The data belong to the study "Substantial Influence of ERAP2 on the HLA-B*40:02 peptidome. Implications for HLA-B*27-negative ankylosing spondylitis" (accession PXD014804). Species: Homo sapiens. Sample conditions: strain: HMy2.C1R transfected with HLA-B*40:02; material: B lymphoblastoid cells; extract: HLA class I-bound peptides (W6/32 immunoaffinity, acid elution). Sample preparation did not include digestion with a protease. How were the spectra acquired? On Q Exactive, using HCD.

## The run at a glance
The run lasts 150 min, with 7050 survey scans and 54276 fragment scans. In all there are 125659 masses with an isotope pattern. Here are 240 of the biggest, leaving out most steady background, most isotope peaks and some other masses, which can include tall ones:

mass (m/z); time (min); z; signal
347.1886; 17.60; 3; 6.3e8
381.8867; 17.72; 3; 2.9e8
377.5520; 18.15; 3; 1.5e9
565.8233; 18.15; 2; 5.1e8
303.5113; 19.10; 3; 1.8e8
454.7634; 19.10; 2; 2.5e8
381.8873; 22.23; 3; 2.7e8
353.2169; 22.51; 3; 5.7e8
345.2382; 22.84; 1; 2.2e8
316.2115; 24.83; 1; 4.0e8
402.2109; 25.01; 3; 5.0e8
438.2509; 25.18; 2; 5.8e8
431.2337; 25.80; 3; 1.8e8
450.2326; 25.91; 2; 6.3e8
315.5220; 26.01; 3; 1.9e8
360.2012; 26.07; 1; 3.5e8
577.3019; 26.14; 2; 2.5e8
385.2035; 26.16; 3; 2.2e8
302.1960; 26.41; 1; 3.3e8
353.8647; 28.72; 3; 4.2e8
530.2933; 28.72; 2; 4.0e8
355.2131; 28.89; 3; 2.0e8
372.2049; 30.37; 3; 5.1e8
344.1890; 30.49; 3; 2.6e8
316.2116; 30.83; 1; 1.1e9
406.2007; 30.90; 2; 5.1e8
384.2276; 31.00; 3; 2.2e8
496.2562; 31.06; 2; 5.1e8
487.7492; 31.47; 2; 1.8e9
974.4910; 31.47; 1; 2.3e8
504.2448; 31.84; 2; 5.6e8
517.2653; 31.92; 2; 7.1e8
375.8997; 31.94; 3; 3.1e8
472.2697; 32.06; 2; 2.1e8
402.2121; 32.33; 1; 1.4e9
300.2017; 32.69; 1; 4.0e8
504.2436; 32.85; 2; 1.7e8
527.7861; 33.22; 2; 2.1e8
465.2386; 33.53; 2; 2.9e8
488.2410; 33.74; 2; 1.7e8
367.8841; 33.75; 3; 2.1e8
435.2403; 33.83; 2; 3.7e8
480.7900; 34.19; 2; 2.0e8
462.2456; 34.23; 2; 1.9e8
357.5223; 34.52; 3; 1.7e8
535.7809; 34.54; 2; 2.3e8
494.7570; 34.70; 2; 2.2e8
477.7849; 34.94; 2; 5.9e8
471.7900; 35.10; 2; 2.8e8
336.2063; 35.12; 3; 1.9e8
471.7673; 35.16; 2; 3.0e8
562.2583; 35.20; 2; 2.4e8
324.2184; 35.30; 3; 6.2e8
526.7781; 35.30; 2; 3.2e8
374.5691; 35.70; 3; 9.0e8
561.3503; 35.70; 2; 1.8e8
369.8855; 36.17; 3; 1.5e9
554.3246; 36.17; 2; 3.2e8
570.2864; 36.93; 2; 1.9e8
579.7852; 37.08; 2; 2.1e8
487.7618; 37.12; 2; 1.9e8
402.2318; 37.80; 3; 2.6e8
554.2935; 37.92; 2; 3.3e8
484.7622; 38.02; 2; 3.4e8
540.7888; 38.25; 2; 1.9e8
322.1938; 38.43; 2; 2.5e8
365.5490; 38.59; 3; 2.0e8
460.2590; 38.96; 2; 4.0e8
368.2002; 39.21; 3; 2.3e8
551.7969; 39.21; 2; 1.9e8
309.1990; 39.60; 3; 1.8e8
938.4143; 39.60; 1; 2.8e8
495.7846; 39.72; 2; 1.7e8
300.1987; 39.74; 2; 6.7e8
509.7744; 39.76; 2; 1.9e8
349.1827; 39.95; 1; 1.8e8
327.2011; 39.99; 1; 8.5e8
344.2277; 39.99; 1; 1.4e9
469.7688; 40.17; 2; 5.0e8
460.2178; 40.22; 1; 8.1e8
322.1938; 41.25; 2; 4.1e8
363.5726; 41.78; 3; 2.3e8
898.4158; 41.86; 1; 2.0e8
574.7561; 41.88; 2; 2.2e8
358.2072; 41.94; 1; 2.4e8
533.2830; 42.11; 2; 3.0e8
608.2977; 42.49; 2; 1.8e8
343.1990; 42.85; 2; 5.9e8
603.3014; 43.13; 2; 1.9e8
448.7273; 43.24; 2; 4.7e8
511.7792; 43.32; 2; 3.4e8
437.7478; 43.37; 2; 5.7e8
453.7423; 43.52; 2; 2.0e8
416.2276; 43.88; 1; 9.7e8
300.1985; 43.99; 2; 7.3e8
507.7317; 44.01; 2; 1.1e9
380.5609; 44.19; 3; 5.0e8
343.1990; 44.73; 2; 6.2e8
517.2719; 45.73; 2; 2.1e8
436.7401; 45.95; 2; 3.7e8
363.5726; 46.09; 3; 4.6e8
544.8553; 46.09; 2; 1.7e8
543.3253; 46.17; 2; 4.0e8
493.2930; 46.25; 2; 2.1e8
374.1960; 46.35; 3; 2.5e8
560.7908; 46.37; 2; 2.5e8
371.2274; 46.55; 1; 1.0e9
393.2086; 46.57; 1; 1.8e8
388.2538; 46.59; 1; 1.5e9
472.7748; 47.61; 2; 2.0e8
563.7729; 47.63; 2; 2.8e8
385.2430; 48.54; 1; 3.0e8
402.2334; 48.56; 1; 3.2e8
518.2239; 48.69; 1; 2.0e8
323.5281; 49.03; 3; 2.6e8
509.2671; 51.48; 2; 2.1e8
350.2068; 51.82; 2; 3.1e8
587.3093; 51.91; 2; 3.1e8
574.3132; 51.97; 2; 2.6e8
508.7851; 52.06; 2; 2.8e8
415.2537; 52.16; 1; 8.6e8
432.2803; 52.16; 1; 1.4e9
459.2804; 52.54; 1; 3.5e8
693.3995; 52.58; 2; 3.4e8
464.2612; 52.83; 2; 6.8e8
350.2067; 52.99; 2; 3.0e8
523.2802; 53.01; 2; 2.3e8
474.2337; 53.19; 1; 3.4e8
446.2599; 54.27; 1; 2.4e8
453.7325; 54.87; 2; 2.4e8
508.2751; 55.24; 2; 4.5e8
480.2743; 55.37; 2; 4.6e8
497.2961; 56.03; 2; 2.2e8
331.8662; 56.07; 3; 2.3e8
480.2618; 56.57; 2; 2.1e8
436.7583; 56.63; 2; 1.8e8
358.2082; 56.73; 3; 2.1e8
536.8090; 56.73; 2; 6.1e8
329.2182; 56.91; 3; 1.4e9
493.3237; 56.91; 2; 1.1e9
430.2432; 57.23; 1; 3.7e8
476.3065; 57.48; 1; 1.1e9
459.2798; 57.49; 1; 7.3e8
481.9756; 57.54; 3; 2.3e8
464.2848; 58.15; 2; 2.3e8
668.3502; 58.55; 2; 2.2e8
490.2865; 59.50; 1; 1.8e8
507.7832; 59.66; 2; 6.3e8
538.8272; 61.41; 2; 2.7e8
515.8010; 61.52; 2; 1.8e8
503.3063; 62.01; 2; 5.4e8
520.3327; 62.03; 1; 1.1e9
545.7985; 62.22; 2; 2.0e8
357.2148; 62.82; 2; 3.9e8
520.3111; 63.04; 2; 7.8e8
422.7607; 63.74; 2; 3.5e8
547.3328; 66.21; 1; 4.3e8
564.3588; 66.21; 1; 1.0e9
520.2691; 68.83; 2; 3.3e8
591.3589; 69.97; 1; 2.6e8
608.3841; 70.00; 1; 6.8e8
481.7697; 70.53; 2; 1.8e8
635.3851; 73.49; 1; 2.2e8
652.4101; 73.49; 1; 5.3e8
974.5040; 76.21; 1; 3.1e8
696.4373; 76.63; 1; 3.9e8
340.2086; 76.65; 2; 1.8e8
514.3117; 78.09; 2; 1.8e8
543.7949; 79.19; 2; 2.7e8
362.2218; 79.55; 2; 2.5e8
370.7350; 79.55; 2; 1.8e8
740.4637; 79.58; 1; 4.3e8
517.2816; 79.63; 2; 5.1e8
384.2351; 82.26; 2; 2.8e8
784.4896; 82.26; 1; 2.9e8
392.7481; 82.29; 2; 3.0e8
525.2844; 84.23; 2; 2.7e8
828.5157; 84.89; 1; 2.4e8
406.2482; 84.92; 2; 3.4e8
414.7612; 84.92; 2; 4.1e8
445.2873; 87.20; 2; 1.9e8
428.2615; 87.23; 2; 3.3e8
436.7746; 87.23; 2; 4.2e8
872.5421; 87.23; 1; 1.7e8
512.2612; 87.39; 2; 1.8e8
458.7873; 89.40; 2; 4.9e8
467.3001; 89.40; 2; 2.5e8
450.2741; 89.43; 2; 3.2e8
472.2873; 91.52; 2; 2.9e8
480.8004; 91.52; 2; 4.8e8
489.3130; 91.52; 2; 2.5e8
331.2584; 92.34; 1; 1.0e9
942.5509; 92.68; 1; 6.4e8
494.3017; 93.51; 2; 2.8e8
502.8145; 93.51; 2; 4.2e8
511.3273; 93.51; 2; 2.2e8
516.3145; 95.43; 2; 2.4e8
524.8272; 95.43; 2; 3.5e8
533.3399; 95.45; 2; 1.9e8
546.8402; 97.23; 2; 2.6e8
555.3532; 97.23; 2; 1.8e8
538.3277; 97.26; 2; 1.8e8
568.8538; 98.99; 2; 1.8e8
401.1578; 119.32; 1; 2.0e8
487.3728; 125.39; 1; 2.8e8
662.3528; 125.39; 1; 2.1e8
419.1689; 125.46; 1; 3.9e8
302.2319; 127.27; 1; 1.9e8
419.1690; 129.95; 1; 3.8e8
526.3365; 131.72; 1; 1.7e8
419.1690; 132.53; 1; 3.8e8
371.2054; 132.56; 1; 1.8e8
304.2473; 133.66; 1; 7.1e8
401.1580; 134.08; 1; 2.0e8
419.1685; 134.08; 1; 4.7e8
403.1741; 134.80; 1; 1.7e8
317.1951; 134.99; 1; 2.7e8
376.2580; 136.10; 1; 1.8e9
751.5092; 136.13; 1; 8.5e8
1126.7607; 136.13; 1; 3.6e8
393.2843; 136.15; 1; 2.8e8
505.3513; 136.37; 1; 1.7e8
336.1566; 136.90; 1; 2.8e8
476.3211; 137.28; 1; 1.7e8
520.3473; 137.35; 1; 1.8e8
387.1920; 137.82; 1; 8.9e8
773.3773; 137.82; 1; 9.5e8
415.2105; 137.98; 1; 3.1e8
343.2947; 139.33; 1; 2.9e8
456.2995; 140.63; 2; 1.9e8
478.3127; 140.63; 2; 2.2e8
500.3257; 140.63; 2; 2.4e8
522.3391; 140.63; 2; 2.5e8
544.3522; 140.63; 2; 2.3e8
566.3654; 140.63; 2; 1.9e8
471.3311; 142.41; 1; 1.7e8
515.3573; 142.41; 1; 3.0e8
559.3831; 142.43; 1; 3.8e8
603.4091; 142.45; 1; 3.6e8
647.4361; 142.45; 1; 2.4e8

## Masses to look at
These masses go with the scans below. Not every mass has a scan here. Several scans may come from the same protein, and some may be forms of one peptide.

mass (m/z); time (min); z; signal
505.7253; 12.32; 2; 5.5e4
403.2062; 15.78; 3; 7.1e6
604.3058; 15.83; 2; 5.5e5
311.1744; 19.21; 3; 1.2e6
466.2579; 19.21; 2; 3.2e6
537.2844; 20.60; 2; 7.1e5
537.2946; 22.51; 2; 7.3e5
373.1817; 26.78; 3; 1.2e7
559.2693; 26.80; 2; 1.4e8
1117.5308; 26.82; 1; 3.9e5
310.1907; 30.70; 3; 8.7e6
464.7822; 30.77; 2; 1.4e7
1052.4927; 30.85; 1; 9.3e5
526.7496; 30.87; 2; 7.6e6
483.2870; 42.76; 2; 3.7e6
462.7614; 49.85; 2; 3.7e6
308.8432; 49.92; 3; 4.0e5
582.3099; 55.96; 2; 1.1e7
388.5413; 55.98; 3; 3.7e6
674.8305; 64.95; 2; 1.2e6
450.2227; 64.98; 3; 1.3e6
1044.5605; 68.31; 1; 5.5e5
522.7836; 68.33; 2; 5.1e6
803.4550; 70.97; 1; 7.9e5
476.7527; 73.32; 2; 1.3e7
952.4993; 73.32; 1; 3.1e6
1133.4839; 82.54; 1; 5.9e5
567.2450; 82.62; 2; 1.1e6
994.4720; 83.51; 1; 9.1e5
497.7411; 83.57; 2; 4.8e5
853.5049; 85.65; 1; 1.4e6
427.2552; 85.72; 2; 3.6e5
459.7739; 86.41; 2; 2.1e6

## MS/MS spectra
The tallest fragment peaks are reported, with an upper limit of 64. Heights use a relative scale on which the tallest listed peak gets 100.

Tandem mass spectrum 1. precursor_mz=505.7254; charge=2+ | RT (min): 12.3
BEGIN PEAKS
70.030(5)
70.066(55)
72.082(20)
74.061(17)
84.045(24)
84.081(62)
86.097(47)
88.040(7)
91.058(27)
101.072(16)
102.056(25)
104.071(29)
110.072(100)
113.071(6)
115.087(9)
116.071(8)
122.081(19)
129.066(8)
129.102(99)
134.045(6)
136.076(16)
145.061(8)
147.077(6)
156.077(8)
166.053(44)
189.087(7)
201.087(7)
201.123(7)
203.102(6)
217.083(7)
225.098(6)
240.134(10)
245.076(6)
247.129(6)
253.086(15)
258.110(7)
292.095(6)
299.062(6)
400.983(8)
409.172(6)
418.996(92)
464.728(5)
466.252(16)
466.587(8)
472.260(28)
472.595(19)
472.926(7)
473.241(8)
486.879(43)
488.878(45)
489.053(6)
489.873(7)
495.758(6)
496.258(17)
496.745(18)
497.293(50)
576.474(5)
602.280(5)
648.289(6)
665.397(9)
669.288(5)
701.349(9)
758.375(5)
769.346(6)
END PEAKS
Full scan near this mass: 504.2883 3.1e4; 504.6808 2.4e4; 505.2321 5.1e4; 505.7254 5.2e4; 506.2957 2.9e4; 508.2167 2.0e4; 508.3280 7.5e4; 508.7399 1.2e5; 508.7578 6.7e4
Best match: KEQSEVGSM(ox) (prob. 0.90)
Annotated peaks: y1 166.05, y2 253.09, y4 409.17, b4 473.24, b5 602.28, b6 701.35, b7 758.38, y2-CH4SO 189.09, y3-H2O 292.10, b2-H2O 240.13, immonium V 72.08, immonium E-H2O 84.05, immonium K-NH3 84.08, immonium Q 101.07, immonium E 102.06

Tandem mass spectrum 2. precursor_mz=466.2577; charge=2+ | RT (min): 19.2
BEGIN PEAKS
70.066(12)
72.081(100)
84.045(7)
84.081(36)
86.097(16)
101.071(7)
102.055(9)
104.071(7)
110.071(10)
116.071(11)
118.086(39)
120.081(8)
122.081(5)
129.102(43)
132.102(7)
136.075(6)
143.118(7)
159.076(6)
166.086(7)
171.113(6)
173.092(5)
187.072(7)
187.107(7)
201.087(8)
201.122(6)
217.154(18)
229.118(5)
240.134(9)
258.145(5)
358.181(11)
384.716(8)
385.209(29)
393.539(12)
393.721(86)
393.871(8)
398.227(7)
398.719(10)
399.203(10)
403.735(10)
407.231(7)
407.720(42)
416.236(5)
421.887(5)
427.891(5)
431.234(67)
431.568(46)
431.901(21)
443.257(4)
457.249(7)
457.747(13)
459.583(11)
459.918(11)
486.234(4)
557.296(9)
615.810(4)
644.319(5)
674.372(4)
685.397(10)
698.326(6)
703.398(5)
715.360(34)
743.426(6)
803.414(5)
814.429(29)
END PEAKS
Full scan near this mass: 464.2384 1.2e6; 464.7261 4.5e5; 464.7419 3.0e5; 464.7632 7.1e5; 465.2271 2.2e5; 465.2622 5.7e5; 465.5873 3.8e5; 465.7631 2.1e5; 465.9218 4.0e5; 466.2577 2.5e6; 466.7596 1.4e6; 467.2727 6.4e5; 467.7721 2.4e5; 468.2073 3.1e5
Best match: KEKEEAVV (prob. 0.98)
Annotated peaks: y1 118.09, y2 217.15, y6 674.37, y7 803.41, b2 258.15, b5 644.32, b6 715.36, b6^2 358.18, b7 814.43, b7^2 407.72, b2-H2O 240.13, b7-H2O^2 398.72, b7-NH3^2 399.20, p-H2O^2 457.25, p-NH3^2 457.75, immonium V 72.08, immonium E-H2O 84.05, immonium K-NH3 84.08, immonium E 102.06

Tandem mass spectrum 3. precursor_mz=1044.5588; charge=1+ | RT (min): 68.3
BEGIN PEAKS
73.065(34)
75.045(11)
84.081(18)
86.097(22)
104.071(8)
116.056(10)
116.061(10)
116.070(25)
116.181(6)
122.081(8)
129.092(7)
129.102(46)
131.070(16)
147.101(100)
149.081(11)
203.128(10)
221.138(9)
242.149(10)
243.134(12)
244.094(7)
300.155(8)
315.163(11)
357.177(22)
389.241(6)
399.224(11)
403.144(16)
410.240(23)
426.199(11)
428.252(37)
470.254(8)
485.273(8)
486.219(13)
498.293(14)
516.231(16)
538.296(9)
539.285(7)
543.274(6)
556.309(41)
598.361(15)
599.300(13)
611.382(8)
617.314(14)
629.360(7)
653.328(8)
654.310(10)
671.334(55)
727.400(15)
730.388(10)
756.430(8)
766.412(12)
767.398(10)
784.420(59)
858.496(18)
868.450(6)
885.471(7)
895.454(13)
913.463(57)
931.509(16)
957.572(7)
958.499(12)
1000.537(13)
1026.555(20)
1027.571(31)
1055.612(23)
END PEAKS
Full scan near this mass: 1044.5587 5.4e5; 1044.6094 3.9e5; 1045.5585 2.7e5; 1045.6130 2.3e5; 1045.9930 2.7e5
Best match: GEKLQDLEL (prob. 0.99)
Annotated peaks: y5 617.31, y6 730.39, y7 858.50, b3 315.16, b4 428.25, b5 556.31, b6 671.33, b7 784.42, b8 913.46, y2-H2O 243.13, y5-H2O 599.30, b4-H2O 410.24, b5-H2O 538.30, b5-NH3 539.29, b6-H2O 653.33, b6-NH3 654.31, b7-H2O 766.41, b7-NH3 767.40, b8-H2O 895.45, a7 756.43, a8 885.47, p-H2O 1026.56, internal LQ 242.15, internal QD 244.09, internal LQD 357.18, internal KLQD 485.27, internal QDLE 486.22, immonium K-NH3 84.08, immonium L/I 86.10

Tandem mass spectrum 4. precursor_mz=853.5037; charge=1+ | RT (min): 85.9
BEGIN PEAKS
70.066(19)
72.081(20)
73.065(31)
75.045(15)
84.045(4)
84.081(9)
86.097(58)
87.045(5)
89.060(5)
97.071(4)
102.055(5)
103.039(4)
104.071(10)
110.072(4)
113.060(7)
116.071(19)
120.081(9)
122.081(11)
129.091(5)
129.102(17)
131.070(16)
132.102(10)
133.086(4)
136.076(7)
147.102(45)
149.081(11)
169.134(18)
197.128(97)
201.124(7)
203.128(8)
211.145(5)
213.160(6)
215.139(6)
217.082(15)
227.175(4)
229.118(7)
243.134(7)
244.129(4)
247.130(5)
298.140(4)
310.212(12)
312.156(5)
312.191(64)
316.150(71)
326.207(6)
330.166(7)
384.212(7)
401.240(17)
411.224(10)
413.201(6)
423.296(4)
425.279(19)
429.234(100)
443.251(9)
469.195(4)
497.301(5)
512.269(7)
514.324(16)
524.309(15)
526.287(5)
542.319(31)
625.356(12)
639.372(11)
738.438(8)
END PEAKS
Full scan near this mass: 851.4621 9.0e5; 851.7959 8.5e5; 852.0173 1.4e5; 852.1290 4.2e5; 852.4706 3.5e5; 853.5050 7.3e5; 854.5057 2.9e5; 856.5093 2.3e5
Best match: SEVILPVP (prob. 0.90)
Annotated peaks: y1 116.07, y2 215.14, y3 312.19, y4 425.28, b2 217.08, b3 316.15, b4 429.23, b5 542.32, b6 639.37, b7 738.44, y2-H2O 197.13, b4-H2O 411.22, b5-H2O 524.31, a4 401.24, a5 514.32, internal EV-CO 201.12, internal LP 211.15, internal VI 213.16, internal IL 227.18, internal EV 229.12, internal LPV 310.21, internal VILP 423.30, immonium P 70.07, immonium V 72.08, immonium E-H2O 84.05, immonium L/I 86.10, immonium E 102.06

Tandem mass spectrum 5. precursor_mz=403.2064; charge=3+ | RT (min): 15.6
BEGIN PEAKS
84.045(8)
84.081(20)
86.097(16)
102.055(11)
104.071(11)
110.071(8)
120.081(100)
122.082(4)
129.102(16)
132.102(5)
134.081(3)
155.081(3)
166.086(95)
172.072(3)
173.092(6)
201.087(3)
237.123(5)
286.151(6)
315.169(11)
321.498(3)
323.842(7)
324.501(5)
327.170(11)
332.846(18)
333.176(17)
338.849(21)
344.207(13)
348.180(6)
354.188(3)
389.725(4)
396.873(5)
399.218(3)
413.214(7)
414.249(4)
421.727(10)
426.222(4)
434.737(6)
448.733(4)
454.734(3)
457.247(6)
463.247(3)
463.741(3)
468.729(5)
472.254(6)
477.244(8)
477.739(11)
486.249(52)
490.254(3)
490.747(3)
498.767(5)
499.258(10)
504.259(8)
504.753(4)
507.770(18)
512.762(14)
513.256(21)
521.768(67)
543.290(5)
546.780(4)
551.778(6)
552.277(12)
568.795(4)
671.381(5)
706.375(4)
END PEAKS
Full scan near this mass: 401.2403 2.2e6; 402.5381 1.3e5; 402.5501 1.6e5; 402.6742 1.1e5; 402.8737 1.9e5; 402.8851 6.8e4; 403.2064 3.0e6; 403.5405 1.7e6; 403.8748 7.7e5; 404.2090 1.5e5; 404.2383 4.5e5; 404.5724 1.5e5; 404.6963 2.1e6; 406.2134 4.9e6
Best match: REKEKGNEAF (prob. 0.99)
Annotated peaks: y1 166.09, y2 237.12, b2 286.15, b3 414.25, b4 543.29, b5 671.38, b7^2 421.73, b8^2 486.25, b9^2 521.77, b7-NH3^2 413.21, b8-H2O^2 477.24, b8-NH3^2 477.74, b9-H2O^2 512.76, b9-NH3^2 513.26, internal GN 172.07, internal EA-CO 173.09, internal EA 201.09, internal EKG 315.17, immonium E-H2O 84.05, immonium K-NH3 84.08, immonium E 102.06, immonium F 120.08

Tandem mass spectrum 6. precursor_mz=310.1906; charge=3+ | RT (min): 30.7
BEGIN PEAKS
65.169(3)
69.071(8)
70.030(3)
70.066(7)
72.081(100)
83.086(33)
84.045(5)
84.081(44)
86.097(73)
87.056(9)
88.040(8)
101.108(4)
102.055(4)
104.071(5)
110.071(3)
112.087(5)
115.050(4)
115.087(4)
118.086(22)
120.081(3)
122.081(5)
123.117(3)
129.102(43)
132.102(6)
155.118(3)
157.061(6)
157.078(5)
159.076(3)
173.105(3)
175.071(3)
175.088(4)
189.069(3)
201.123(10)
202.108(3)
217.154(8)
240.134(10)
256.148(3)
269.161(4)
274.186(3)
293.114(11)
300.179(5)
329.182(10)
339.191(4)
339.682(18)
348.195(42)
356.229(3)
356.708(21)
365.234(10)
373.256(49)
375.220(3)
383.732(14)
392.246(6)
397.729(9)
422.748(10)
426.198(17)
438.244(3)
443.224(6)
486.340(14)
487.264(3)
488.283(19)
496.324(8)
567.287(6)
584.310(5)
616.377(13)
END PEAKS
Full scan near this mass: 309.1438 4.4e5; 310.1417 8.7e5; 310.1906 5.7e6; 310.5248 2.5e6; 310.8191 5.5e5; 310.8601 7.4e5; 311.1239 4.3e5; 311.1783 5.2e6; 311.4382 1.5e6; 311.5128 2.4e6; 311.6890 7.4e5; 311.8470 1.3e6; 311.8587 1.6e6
Best match: KEANIRVV (prob. 0.99)
Annotated peaks: y1 118.09, y2 217.15, y3 373.26, y4 486.34, b3 329.18, b4 443.22, b6^2 356.71, y3-NH3 356.23, b2-H2O 240.13, b4-NH3 426.20, b6-NH3^2 348.20, b7-NH3^2 397.73, a1 101.11, immonium V 72.08, immonium E-H2O 84.05, immonium K-NH3 84.08, immonium L/I 86.10, immonium N 87.06, immonium E 102.06, immonium R-NH3 112.09

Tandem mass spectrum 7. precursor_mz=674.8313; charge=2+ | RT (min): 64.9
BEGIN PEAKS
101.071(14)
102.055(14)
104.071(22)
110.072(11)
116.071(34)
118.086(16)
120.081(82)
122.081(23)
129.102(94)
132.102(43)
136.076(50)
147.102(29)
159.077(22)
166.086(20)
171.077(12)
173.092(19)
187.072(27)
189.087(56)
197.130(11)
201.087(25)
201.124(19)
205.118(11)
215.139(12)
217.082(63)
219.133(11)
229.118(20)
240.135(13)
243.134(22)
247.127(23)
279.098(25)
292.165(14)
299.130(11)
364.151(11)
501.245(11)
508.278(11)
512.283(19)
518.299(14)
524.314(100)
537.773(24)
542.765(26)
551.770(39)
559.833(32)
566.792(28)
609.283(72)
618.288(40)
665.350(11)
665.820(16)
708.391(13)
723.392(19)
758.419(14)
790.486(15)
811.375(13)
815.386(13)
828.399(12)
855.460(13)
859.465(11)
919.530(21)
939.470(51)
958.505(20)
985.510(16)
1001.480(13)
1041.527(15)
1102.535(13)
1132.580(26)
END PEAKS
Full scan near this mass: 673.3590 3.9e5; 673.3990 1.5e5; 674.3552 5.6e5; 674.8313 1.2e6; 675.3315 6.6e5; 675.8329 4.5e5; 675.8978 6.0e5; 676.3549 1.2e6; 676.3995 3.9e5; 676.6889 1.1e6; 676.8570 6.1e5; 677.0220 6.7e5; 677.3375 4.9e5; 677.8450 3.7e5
Best match: SEFFRSGKYDL (prob. 0.99)
Annotated peaks: y1 132.10, y2 247.13, y8 985.51, y9 1132.58, y9^2 566.79, b2 217.08, b3 364.15, b7 811.38, b8 939.47, b9 1102.54, b9^2 551.77, b10^2 609.28, y2-H2O 229.12, b9-H2O^2 542.77, a2 189.09, p-H2O^2 665.82, immonium E 102.06, immonium F 120.08, immonium Y 136.08

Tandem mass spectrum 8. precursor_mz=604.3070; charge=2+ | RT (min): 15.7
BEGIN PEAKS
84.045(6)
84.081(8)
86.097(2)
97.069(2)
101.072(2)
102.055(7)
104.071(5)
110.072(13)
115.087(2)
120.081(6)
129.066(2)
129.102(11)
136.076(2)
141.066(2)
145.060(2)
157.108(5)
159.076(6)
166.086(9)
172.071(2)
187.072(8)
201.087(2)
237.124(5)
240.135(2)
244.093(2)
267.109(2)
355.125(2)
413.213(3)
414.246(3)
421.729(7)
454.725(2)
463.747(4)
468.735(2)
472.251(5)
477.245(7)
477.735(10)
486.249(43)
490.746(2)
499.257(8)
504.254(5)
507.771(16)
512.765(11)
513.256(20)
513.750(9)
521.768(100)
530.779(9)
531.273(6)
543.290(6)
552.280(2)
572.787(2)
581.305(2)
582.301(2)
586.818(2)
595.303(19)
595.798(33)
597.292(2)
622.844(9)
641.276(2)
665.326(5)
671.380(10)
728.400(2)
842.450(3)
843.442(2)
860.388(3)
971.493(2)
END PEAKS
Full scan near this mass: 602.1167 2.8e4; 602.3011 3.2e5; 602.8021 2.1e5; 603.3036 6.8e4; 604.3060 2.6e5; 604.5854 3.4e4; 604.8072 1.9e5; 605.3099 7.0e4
The same neutral mass as scan 5, at another charge and at about the same time. Shared peaks include that scan's b3, b4, b5, b7^2, b8^2, b9^2, y1 and y2.
Best match: REKEKGNEAF (prob. 0.99)
Annotated peaks: y1 166.09, y2 237.12, y6 665.33, b3 414.25, b4 543.29, b5 671.38, b6 728.40, b7 842.45, b7^2 421.73, b8 971.49, b8^2 486.25, b9^2 521.77, b7-NH3^2 413.21, b8-H2O^2 477.25, b8-NH3^2 477.74, b9-H2O^2 512.77, b9-NH3^2 513.26, p-H2O^2 595.30, p-NH3^2 595.80, internal GN 172.07, internal EA 201.09, internal NE 244.09, immonium E-H2O 84.05, immonium K-NH3 84.08, immonium E 102.06, immonium F 120.08

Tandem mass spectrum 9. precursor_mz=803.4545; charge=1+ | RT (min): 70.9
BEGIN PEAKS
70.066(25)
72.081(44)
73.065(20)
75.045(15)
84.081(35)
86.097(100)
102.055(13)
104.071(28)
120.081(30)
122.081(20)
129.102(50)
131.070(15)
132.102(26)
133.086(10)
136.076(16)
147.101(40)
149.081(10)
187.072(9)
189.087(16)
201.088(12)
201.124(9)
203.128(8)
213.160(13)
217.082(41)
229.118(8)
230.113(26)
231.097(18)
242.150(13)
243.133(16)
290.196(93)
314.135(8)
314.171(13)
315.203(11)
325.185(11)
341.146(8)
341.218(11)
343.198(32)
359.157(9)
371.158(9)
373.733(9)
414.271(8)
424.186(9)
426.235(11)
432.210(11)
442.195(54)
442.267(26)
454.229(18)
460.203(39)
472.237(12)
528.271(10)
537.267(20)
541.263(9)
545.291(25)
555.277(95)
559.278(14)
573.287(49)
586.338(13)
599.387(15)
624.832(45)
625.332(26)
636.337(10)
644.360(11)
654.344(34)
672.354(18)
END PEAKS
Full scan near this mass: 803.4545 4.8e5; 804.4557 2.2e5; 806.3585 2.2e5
Best match: TETGALVL (prob. 0.55); or TEQLTVL (prob. 0.45)
Annotated peaks under the best match: y1 132.10, b2 231.10, b5 460.20, b6 573.29, b7 672.35, y2-H2O 213.16, b4-H2O 371.16, b5-H2O 442.20, b6-H2O 555.28, b7-H2O 654.34, a5 432.21, a6 545.29, a7 644.36, internal TGA 230.11, internal GAL 242.15, internal GALV 341.22, internal TGAL 343.20, internal ETGA 359.16, immonium V 72.08, immonium L/I 86.10, immonium E 102.06

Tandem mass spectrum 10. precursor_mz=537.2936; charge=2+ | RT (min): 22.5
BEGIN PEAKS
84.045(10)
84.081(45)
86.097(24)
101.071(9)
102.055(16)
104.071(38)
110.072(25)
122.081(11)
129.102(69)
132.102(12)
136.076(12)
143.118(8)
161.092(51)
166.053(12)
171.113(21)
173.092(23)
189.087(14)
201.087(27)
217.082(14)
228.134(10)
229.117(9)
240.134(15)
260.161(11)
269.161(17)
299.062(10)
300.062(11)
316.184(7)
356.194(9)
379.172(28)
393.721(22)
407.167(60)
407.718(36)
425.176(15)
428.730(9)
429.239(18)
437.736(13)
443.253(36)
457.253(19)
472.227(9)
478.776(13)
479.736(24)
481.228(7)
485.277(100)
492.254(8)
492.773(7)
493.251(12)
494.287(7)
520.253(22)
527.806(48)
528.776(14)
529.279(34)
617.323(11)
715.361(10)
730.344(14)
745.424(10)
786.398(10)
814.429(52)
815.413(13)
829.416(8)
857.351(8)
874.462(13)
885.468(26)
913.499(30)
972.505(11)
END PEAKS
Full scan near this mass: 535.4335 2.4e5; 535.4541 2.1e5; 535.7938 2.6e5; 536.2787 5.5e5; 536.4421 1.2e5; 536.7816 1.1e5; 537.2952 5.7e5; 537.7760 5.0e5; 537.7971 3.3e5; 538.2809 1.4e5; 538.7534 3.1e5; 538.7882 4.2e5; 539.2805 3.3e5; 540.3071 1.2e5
Against scan 2, the neutral mass is about 142.07 Da heavier. The peaks in common include scan 2's b6, b7 and b7^2. Shifted by that mass: scan 2's y1 to 260.16 (y3 here).
Best match: KEKEEAVVAA (prob. 0.90)
Annotated peaks: y2 161.09, y3 260.16, b6 715.36, b7 814.43, b7^2 407.72, b8 913.50, b8^2 457.25, b9^2 492.77, b2-H2O 240.13, immonium E-H2O 84.05, immonium K-NH3 84.08, immonium E 102.06

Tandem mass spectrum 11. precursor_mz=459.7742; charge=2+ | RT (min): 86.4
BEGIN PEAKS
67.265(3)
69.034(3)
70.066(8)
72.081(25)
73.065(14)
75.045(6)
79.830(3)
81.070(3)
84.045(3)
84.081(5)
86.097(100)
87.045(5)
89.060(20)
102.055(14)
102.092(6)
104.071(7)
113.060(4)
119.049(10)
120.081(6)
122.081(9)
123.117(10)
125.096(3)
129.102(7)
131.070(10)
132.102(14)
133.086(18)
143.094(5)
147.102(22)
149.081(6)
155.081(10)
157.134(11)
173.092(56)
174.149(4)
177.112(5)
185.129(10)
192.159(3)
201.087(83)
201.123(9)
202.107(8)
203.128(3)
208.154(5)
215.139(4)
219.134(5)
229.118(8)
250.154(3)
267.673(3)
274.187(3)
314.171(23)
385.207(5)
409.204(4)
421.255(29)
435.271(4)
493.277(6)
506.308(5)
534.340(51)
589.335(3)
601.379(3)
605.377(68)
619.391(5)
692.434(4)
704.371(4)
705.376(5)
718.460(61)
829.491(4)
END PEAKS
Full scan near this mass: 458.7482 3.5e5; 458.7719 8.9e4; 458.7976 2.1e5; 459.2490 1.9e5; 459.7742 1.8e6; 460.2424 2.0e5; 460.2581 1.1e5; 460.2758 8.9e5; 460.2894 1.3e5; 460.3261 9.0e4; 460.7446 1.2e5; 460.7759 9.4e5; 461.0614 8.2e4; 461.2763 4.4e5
Best match: AELAIFRV (prob. 0.99)
Annotated peaks: y2 274.19, y3 421.26, y4 534.34, y4^2 267.67, y5 605.38, y6 718.46, b2 201.09, b3 314.17, b4 385.21, y7-H2O 829.49, a2 173.09, internal LA-CO 157.13, internal LA 185.13, immonium V 72.08, immonium E-H2O 84.05, immonium L/I 86.10, immonium E 102.06, immonium F 120.08

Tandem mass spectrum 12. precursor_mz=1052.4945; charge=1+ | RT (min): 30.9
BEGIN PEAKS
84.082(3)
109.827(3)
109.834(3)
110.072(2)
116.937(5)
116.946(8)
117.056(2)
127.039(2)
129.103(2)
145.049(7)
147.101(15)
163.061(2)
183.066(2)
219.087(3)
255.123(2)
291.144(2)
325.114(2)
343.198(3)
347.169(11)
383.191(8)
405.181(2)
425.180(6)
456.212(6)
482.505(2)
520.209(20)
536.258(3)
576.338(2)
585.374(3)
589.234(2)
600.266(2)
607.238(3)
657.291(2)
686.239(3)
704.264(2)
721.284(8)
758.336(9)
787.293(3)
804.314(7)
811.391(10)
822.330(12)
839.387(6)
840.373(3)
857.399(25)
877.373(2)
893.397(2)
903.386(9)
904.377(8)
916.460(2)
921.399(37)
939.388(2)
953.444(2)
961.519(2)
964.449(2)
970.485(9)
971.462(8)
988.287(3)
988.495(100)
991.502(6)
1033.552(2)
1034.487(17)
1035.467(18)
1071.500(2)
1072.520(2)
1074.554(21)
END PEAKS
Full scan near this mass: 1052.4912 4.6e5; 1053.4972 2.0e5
Best match: KEM(ox)DSNTVI (prob. 0.99)
Annotated peaks: b3 405.18, b4 520.21, b5 607.24, b6 721.28, b7 822.33, b8 921.40, b4-CH4SO 456.21, b5-H2O 589.23, b6-NH3 704.26, b7-CH4SO 758.34, b7-H2O 804.31, b8-CH4SO 857.40, b8-H2O 903.39, b8-NH3 904.38, p-CH4SO 988.50, p-H2O 1034.49, p-NH3 1035.47, immonium K-NH3 84.08

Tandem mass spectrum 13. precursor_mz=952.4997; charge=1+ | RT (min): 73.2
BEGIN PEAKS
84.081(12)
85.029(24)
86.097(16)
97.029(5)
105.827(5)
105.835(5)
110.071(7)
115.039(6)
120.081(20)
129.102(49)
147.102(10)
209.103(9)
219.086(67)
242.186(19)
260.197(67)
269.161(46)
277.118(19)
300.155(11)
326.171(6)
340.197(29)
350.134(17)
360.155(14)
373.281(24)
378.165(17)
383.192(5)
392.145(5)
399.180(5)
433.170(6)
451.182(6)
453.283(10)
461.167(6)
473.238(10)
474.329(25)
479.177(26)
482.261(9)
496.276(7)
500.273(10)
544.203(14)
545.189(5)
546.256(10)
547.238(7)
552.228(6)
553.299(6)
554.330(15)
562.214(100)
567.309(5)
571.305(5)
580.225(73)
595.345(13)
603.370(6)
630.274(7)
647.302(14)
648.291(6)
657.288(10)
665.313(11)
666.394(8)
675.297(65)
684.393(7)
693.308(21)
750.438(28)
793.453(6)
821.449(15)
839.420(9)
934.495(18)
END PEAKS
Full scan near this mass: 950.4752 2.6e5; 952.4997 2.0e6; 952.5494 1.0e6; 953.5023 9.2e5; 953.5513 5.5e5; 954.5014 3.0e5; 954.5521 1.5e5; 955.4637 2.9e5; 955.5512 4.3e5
Best match: SDFETIKL (prob. 0.99)
Annotated peaks: y2 260.20, y3 373.28, y4 474.33, y5 603.37, y6 750.44, b3 350.13, b4 479.18, b5 580.23, b6 693.31, y2-H2O 242.19, b4-H2O 461.17, b5-H2O 562.21, b6-H2O 675.30, a4 451.18, a5 552.23, a6 665.31, p-H2O 934.50, internal FE 277.12, internal FET-H2O 360.16, internal FET 378.17, internal DFE 392.15, immonium K-NH3 84.08, immonium L/I 86.10, immonium F 120.08
Likely also present: GEIVTIAHL, 1+, precursor 952.55. Ions: y2 269.16, b3 300.16, y3 340.20, y4 453.28, b5 500.27, y5 554.33, b7 684.39, b8 821.45

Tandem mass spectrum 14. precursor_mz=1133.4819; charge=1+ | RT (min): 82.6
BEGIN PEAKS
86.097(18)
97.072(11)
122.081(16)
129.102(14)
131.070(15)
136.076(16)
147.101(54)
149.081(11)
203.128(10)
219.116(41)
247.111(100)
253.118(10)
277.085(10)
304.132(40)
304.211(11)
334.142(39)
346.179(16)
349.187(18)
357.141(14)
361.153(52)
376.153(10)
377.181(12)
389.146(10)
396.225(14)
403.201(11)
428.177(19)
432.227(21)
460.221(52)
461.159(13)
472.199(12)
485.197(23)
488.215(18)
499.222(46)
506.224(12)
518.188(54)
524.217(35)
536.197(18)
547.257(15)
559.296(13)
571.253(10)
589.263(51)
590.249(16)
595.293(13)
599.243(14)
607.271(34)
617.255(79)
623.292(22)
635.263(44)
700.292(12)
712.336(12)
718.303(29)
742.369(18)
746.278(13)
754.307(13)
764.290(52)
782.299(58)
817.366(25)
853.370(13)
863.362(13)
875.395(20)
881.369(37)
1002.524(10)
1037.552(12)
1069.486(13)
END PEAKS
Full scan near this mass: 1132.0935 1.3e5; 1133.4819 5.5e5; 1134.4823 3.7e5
Best match: EEYGGVM(ox)VSF (prob. 0.99)
Annotated peaks: y2 253.12, y4 499.22, y7 712.34, y8 875.40, b5 536.20, b6 635.26, b7 782.30, b8 881.37, b5-H2O 518.19, b6-H2O 617.26, b7-CH4SO 718.30, b7-H2O 764.29, b8-CH4SO 817.37, b8-H2O 863.36, a6 607.27, a7 754.31, a8 853.37, p-CH4SO 1069.49, internal GVM(ox) 304.13, internal M(ox)VS 334.14, internal VM(ox)V 346.18, internal GGVM(ox) 361.15, internal YGGV 377.18, internal GVM(ox)V 403.20, immonium Y 136.08

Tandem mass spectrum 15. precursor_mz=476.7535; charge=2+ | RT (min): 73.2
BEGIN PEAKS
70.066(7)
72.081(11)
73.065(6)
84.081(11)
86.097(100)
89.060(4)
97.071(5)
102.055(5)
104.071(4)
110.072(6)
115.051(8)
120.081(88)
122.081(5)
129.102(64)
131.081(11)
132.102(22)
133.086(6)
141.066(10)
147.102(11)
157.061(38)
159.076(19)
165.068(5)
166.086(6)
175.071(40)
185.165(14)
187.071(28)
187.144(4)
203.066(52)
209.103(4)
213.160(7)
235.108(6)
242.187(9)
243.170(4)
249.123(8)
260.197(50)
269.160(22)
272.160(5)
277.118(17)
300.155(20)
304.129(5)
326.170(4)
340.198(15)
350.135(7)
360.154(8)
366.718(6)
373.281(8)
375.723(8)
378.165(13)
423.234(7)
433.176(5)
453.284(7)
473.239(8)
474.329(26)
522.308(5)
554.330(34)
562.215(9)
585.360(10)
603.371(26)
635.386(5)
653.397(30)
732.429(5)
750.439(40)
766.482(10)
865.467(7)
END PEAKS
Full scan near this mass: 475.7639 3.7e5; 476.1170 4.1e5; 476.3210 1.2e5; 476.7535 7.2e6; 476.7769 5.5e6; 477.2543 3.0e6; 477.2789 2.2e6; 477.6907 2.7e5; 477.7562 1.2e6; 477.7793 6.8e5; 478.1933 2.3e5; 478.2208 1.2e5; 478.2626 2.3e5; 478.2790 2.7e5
The same neutral mass as scan 13, in a different charge state and at about the same time. Shared peaks include that scan's b3, y2, y3, y4, y5 and y6.
Best match: SDFETIKL (prob. 0.99)
Annotated peaks: y1 132.10, y2 260.20, y3 373.28, y4 474.33, y5 603.37, y6 750.44, y6^2 375.72, y7 865.47, b2 203.07, b3 350.14, y2-H2O 242.19, y2-NH3 243.17, y5-H2O 585.36, y6-H2O 732.43, y6-H2O^2 366.72, b5-H2O 562.22, a2 175.07, internal FE-CO 249.12, internal FE 277.12, internal FET-H2O 360.15, internal FET 378.17, immonium K-NH3 84.08, immonium L/I 86.10, immonium E 102.06, immonium F 120.08
Likely also present: GEIVTIAHL, 2+, precursor 476.78. Ions: b2 187.07, y2 269.16, b3 300.16, y3 340.20, y4 453.28, y5 554.33, y6 653.40, y7 766.48

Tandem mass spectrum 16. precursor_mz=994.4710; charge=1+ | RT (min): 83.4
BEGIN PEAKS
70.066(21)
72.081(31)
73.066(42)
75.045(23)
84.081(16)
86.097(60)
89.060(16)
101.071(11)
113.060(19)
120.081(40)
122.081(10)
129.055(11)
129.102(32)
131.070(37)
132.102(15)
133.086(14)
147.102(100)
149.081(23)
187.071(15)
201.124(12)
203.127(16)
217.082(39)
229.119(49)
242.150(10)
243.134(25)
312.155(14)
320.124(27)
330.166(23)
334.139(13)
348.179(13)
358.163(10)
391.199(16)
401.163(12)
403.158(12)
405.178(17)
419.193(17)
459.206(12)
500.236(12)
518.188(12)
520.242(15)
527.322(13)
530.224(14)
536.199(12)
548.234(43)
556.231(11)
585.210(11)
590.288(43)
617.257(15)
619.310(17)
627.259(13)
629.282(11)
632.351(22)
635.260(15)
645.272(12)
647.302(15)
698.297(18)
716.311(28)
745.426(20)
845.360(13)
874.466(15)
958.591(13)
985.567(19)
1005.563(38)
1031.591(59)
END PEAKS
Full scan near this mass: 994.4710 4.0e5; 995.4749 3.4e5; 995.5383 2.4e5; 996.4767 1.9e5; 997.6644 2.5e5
Best match: VEVDGFSEL (prob. 0.95)
Annotated peaks: y1 132.10, y3 348.18, b2 229.12, b5 500.24, b6 647.30, y2-H2O 243.13, a2 201.12, a6 619.31, internal DGF 320.12, internal VDGF 419.19, immonium V 72.08, immonium L/I 86.10, immonium F 120.08
Likely also present: SEIEDAAFL, 1+, precursor 994.47. Ions: b2 217.08, b3 330.17, b4 459.21, b6 645.27, b7 716.31

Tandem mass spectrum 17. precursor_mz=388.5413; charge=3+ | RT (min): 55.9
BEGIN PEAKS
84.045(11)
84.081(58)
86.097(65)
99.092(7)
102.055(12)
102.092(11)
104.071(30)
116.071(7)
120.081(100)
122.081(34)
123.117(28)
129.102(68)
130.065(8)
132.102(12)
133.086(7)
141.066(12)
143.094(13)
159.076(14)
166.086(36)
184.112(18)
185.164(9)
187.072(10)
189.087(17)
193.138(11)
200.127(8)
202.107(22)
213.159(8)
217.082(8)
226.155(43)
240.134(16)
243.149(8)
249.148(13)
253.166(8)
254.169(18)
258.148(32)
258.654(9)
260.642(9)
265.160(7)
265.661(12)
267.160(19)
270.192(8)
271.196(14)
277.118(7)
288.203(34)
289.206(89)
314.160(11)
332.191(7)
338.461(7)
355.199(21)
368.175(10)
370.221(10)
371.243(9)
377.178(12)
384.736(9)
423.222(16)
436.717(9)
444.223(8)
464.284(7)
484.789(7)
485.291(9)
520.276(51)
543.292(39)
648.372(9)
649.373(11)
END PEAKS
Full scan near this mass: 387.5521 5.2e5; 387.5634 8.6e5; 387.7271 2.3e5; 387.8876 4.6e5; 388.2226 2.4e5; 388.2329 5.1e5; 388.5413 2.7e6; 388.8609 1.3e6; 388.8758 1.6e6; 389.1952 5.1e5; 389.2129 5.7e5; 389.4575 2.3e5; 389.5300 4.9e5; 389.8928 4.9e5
Best match: KEWVTPKEF (prob. 0.99)
Annotated peaks: y1 166.09, y3 423.22, y4 520.28, y4^2 260.64, b2 258.15, b3 444.22, b4 543.29, y2-H2O 277.12, b2-H2O 240.13, b5-NH3^2 314.16, internal PKE 355.20, immonium E-H2O 84.05, immonium K-NH3 84.08, immonium E 102.06, immonium F 120.08

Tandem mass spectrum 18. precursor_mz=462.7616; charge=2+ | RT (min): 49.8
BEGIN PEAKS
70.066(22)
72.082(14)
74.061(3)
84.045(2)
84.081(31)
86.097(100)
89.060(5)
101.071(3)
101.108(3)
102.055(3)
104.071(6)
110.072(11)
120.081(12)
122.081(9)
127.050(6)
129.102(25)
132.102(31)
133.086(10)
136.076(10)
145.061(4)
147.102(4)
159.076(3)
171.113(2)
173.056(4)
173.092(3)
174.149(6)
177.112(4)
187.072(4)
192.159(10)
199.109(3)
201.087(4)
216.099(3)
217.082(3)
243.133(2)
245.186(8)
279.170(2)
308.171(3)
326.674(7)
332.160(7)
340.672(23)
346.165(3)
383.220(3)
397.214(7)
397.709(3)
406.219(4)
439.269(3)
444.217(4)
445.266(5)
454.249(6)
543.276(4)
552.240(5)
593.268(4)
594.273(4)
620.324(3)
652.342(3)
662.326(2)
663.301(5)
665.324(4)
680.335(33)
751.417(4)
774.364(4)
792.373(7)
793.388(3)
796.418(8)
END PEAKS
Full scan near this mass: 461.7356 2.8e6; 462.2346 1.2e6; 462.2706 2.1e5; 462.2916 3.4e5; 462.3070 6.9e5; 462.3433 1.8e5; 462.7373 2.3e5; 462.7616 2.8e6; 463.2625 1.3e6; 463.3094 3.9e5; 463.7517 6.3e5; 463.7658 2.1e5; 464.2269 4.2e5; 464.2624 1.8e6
Best match: KDEIGHIL (prob. 0.98)
Annotated peaks: y1 132.10, y2 245.19, y4 439.27, y7 796.42, b5 543.28, b6 680.34, b6^2 340.67, b7^2 397.21, b6-H2O 662.33, b6-NH3^2 332.16, a1 101.11, a6 652.34, p-NH3^2 454.25, internal IG 171.11, internal EI 243.13, internal IGH 308.17, immonium E-H2O 84.05, immonium K-NH3 84.08, immonium L/I 86.10, immonium E 102.06, immonium H 110.07

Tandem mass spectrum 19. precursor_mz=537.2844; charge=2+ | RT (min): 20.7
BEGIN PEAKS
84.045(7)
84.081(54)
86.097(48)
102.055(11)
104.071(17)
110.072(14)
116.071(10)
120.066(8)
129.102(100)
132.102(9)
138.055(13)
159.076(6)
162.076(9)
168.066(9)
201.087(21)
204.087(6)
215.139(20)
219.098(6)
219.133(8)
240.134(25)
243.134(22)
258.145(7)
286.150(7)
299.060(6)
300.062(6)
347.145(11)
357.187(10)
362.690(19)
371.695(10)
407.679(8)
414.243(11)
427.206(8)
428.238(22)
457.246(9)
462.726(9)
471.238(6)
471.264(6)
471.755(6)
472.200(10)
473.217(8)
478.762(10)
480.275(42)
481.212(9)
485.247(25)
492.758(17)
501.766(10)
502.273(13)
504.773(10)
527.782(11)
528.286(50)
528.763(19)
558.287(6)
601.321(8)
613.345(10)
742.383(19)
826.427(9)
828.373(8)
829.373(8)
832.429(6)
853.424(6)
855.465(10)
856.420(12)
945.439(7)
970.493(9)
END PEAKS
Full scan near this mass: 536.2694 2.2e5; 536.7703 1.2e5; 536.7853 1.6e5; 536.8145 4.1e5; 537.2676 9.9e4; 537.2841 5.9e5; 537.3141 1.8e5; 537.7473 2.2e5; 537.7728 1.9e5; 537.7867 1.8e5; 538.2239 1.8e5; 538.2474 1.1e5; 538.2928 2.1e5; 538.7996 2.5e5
Best match: REAQKELEA (prob. 0.98)
Annotated peaks: y2 219.10, b2 286.15, b3 357.19, b4 485.25, b5 613.35, b6 742.38, b6^2 371.70, b7 855.47, b7^2 428.24, b8^2 492.76, y2-H2O 201.09, b6-H2O^2 362.69, p-NH3^2 528.76, immonium E-H2O 84.05, immonium K-NH3 84.08, immonium L/I 86.10, immonium E 102.06

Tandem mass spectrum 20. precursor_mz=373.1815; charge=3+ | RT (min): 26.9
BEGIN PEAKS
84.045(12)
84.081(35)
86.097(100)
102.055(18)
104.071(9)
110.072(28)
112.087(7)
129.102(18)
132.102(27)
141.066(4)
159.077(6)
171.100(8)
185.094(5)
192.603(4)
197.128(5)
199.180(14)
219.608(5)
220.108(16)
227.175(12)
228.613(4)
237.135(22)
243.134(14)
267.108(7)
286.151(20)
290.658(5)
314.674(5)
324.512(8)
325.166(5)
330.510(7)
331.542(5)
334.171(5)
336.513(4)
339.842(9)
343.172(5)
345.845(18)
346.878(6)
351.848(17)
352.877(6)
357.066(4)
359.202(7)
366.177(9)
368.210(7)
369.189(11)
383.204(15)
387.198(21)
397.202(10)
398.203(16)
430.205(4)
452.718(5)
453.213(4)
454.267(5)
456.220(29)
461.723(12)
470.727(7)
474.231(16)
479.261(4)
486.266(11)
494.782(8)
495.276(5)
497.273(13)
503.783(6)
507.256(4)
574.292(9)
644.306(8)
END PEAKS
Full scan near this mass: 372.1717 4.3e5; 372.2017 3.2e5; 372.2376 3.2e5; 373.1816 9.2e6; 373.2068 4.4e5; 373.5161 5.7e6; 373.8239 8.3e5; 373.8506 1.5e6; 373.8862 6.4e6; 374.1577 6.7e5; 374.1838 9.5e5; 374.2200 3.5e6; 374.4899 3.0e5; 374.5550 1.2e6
Best match: RETSM(ox)VHEL (prob. 0.99)
Annotated peaks: y1 132.10, y3 398.20, y4 497.27, y5 644.31, y6^2 366.18, b2 286.15, b3 387.20, b4 474.23, y2-H2O 243.13, y4-H2O 479.26, y6-CH4SO^2 334.17, b3-H2O 369.19, b4-H2O 456.22, b4-H2O^2 228.61, a3 359.20, p-CH4SO^3 351.85, internal VH 237.14, internal HE 267.11, immonium E-H2O 84.05, immonium L/I 86.10, immonium E 102.06, immonium H 110.07, immonium R-NH3 112.09

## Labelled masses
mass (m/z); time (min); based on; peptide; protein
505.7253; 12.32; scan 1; KEQSEVGSM(ox); SEC61A1
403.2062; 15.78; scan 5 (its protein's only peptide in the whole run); REKEKGNEAF; SPAG1 (rests on one peptide)
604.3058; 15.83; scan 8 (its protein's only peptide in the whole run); REKEKGNEAF; SPAG1 (rests on one peptide)
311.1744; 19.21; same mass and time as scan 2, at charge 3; KEKEEAVV; RBM42
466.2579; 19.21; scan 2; KEKEEAVV; RBM42
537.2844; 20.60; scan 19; REAQKELEA; HDLBP
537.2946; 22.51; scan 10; KEKEEAVVAA; RBM42
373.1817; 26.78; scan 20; RETSM(ox)VHEL; SEC61A1
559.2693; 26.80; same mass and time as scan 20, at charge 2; RETSM(ox)VHEL; SEC61A1
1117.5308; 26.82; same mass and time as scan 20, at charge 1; RETSM(ox)VHEL; SEC61A1
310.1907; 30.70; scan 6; KEANIRVV; PARP1
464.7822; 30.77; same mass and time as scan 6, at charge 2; KEANIRVV; PARP1
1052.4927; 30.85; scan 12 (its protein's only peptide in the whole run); KEM(ox)DSNTVI; FANCC (rests on one peptide)
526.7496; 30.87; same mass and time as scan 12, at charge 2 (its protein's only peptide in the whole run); KEM(ox)DSNTVI; FANCC (rests on one peptide)
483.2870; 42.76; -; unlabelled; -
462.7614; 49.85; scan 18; KDEIGHIL; ASCC3
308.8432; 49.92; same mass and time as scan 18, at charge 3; KDEIGHIL; ASCC3
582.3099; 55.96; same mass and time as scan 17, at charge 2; KEWVTPKEF; PARP1
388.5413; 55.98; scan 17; KEWVTPKEF; PARP1
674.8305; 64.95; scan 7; SEFFRSGKYDL; ENO1
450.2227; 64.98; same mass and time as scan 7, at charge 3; SEFFRSGKYDL; ENO1
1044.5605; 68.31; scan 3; GEKLQDLEL; HDLBP
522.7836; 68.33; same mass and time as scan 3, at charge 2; GEKLQDLEL; HDLBP
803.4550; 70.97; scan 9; TETGALVL (uncertain); SYNE2, if the peptide is right
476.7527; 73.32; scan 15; SDFETIKL; MAST3 (or a close relative)
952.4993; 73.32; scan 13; SDFETIKL; MAST3 (or a close relative)
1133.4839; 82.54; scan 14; EEYGGVM(ox)VSF; HDLBP
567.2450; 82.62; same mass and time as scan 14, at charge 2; EEYGGVM(ox)VSF; HDLBP
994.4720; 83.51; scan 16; VEVDGFSEL; PARP1
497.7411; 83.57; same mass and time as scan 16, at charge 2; VEVDGFSEL; PARP1
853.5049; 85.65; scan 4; SEVILPVP; ENO1
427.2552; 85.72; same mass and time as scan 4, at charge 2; SEVILPVP; ENO1
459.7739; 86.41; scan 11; AELAIFRV; ASCC3

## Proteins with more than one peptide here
- Scans 1 and 20: 2 peptides of Protein transport protein Sec61 subunit alpha isoform 1 (SEC61A1, P61619). These scans cover residues 405-413 and 463-471 of its 476 residues.
- Scans 2 and 10: 2 peptides of RNA-binding protein 42 (RBM42, Q9BTD8). These scans cover residues 246-255 of its 480 residues.
- Scans 3, 14 and 19: 3 peptides of Vigilin (HDLBP, Q00341). These scans cover residues 170-178, 784-792 and 828-837 of its 1268 residues.
- Scans 4 and 7: 2 peptides of Alpha-enolase (ENO1, P06733). These scans cover residues 141-148 and 249-259 of its 434 residues.
- Scans 6, 16 and 17: 3 peptides of Poly [ADP-ribose] polymerase 1 (PARP1, P09874). These scans cover residues 69-77, 331-339 and 447-454 of its 1014 residues.
- Scans 11 and 18: 2 peptides of Activating signal cointegrator 1 complex subunit 3 (ASCC3, Q8N3C0). These scans cover residues 1156-1163 and 1359-1366 of its 2202 residues.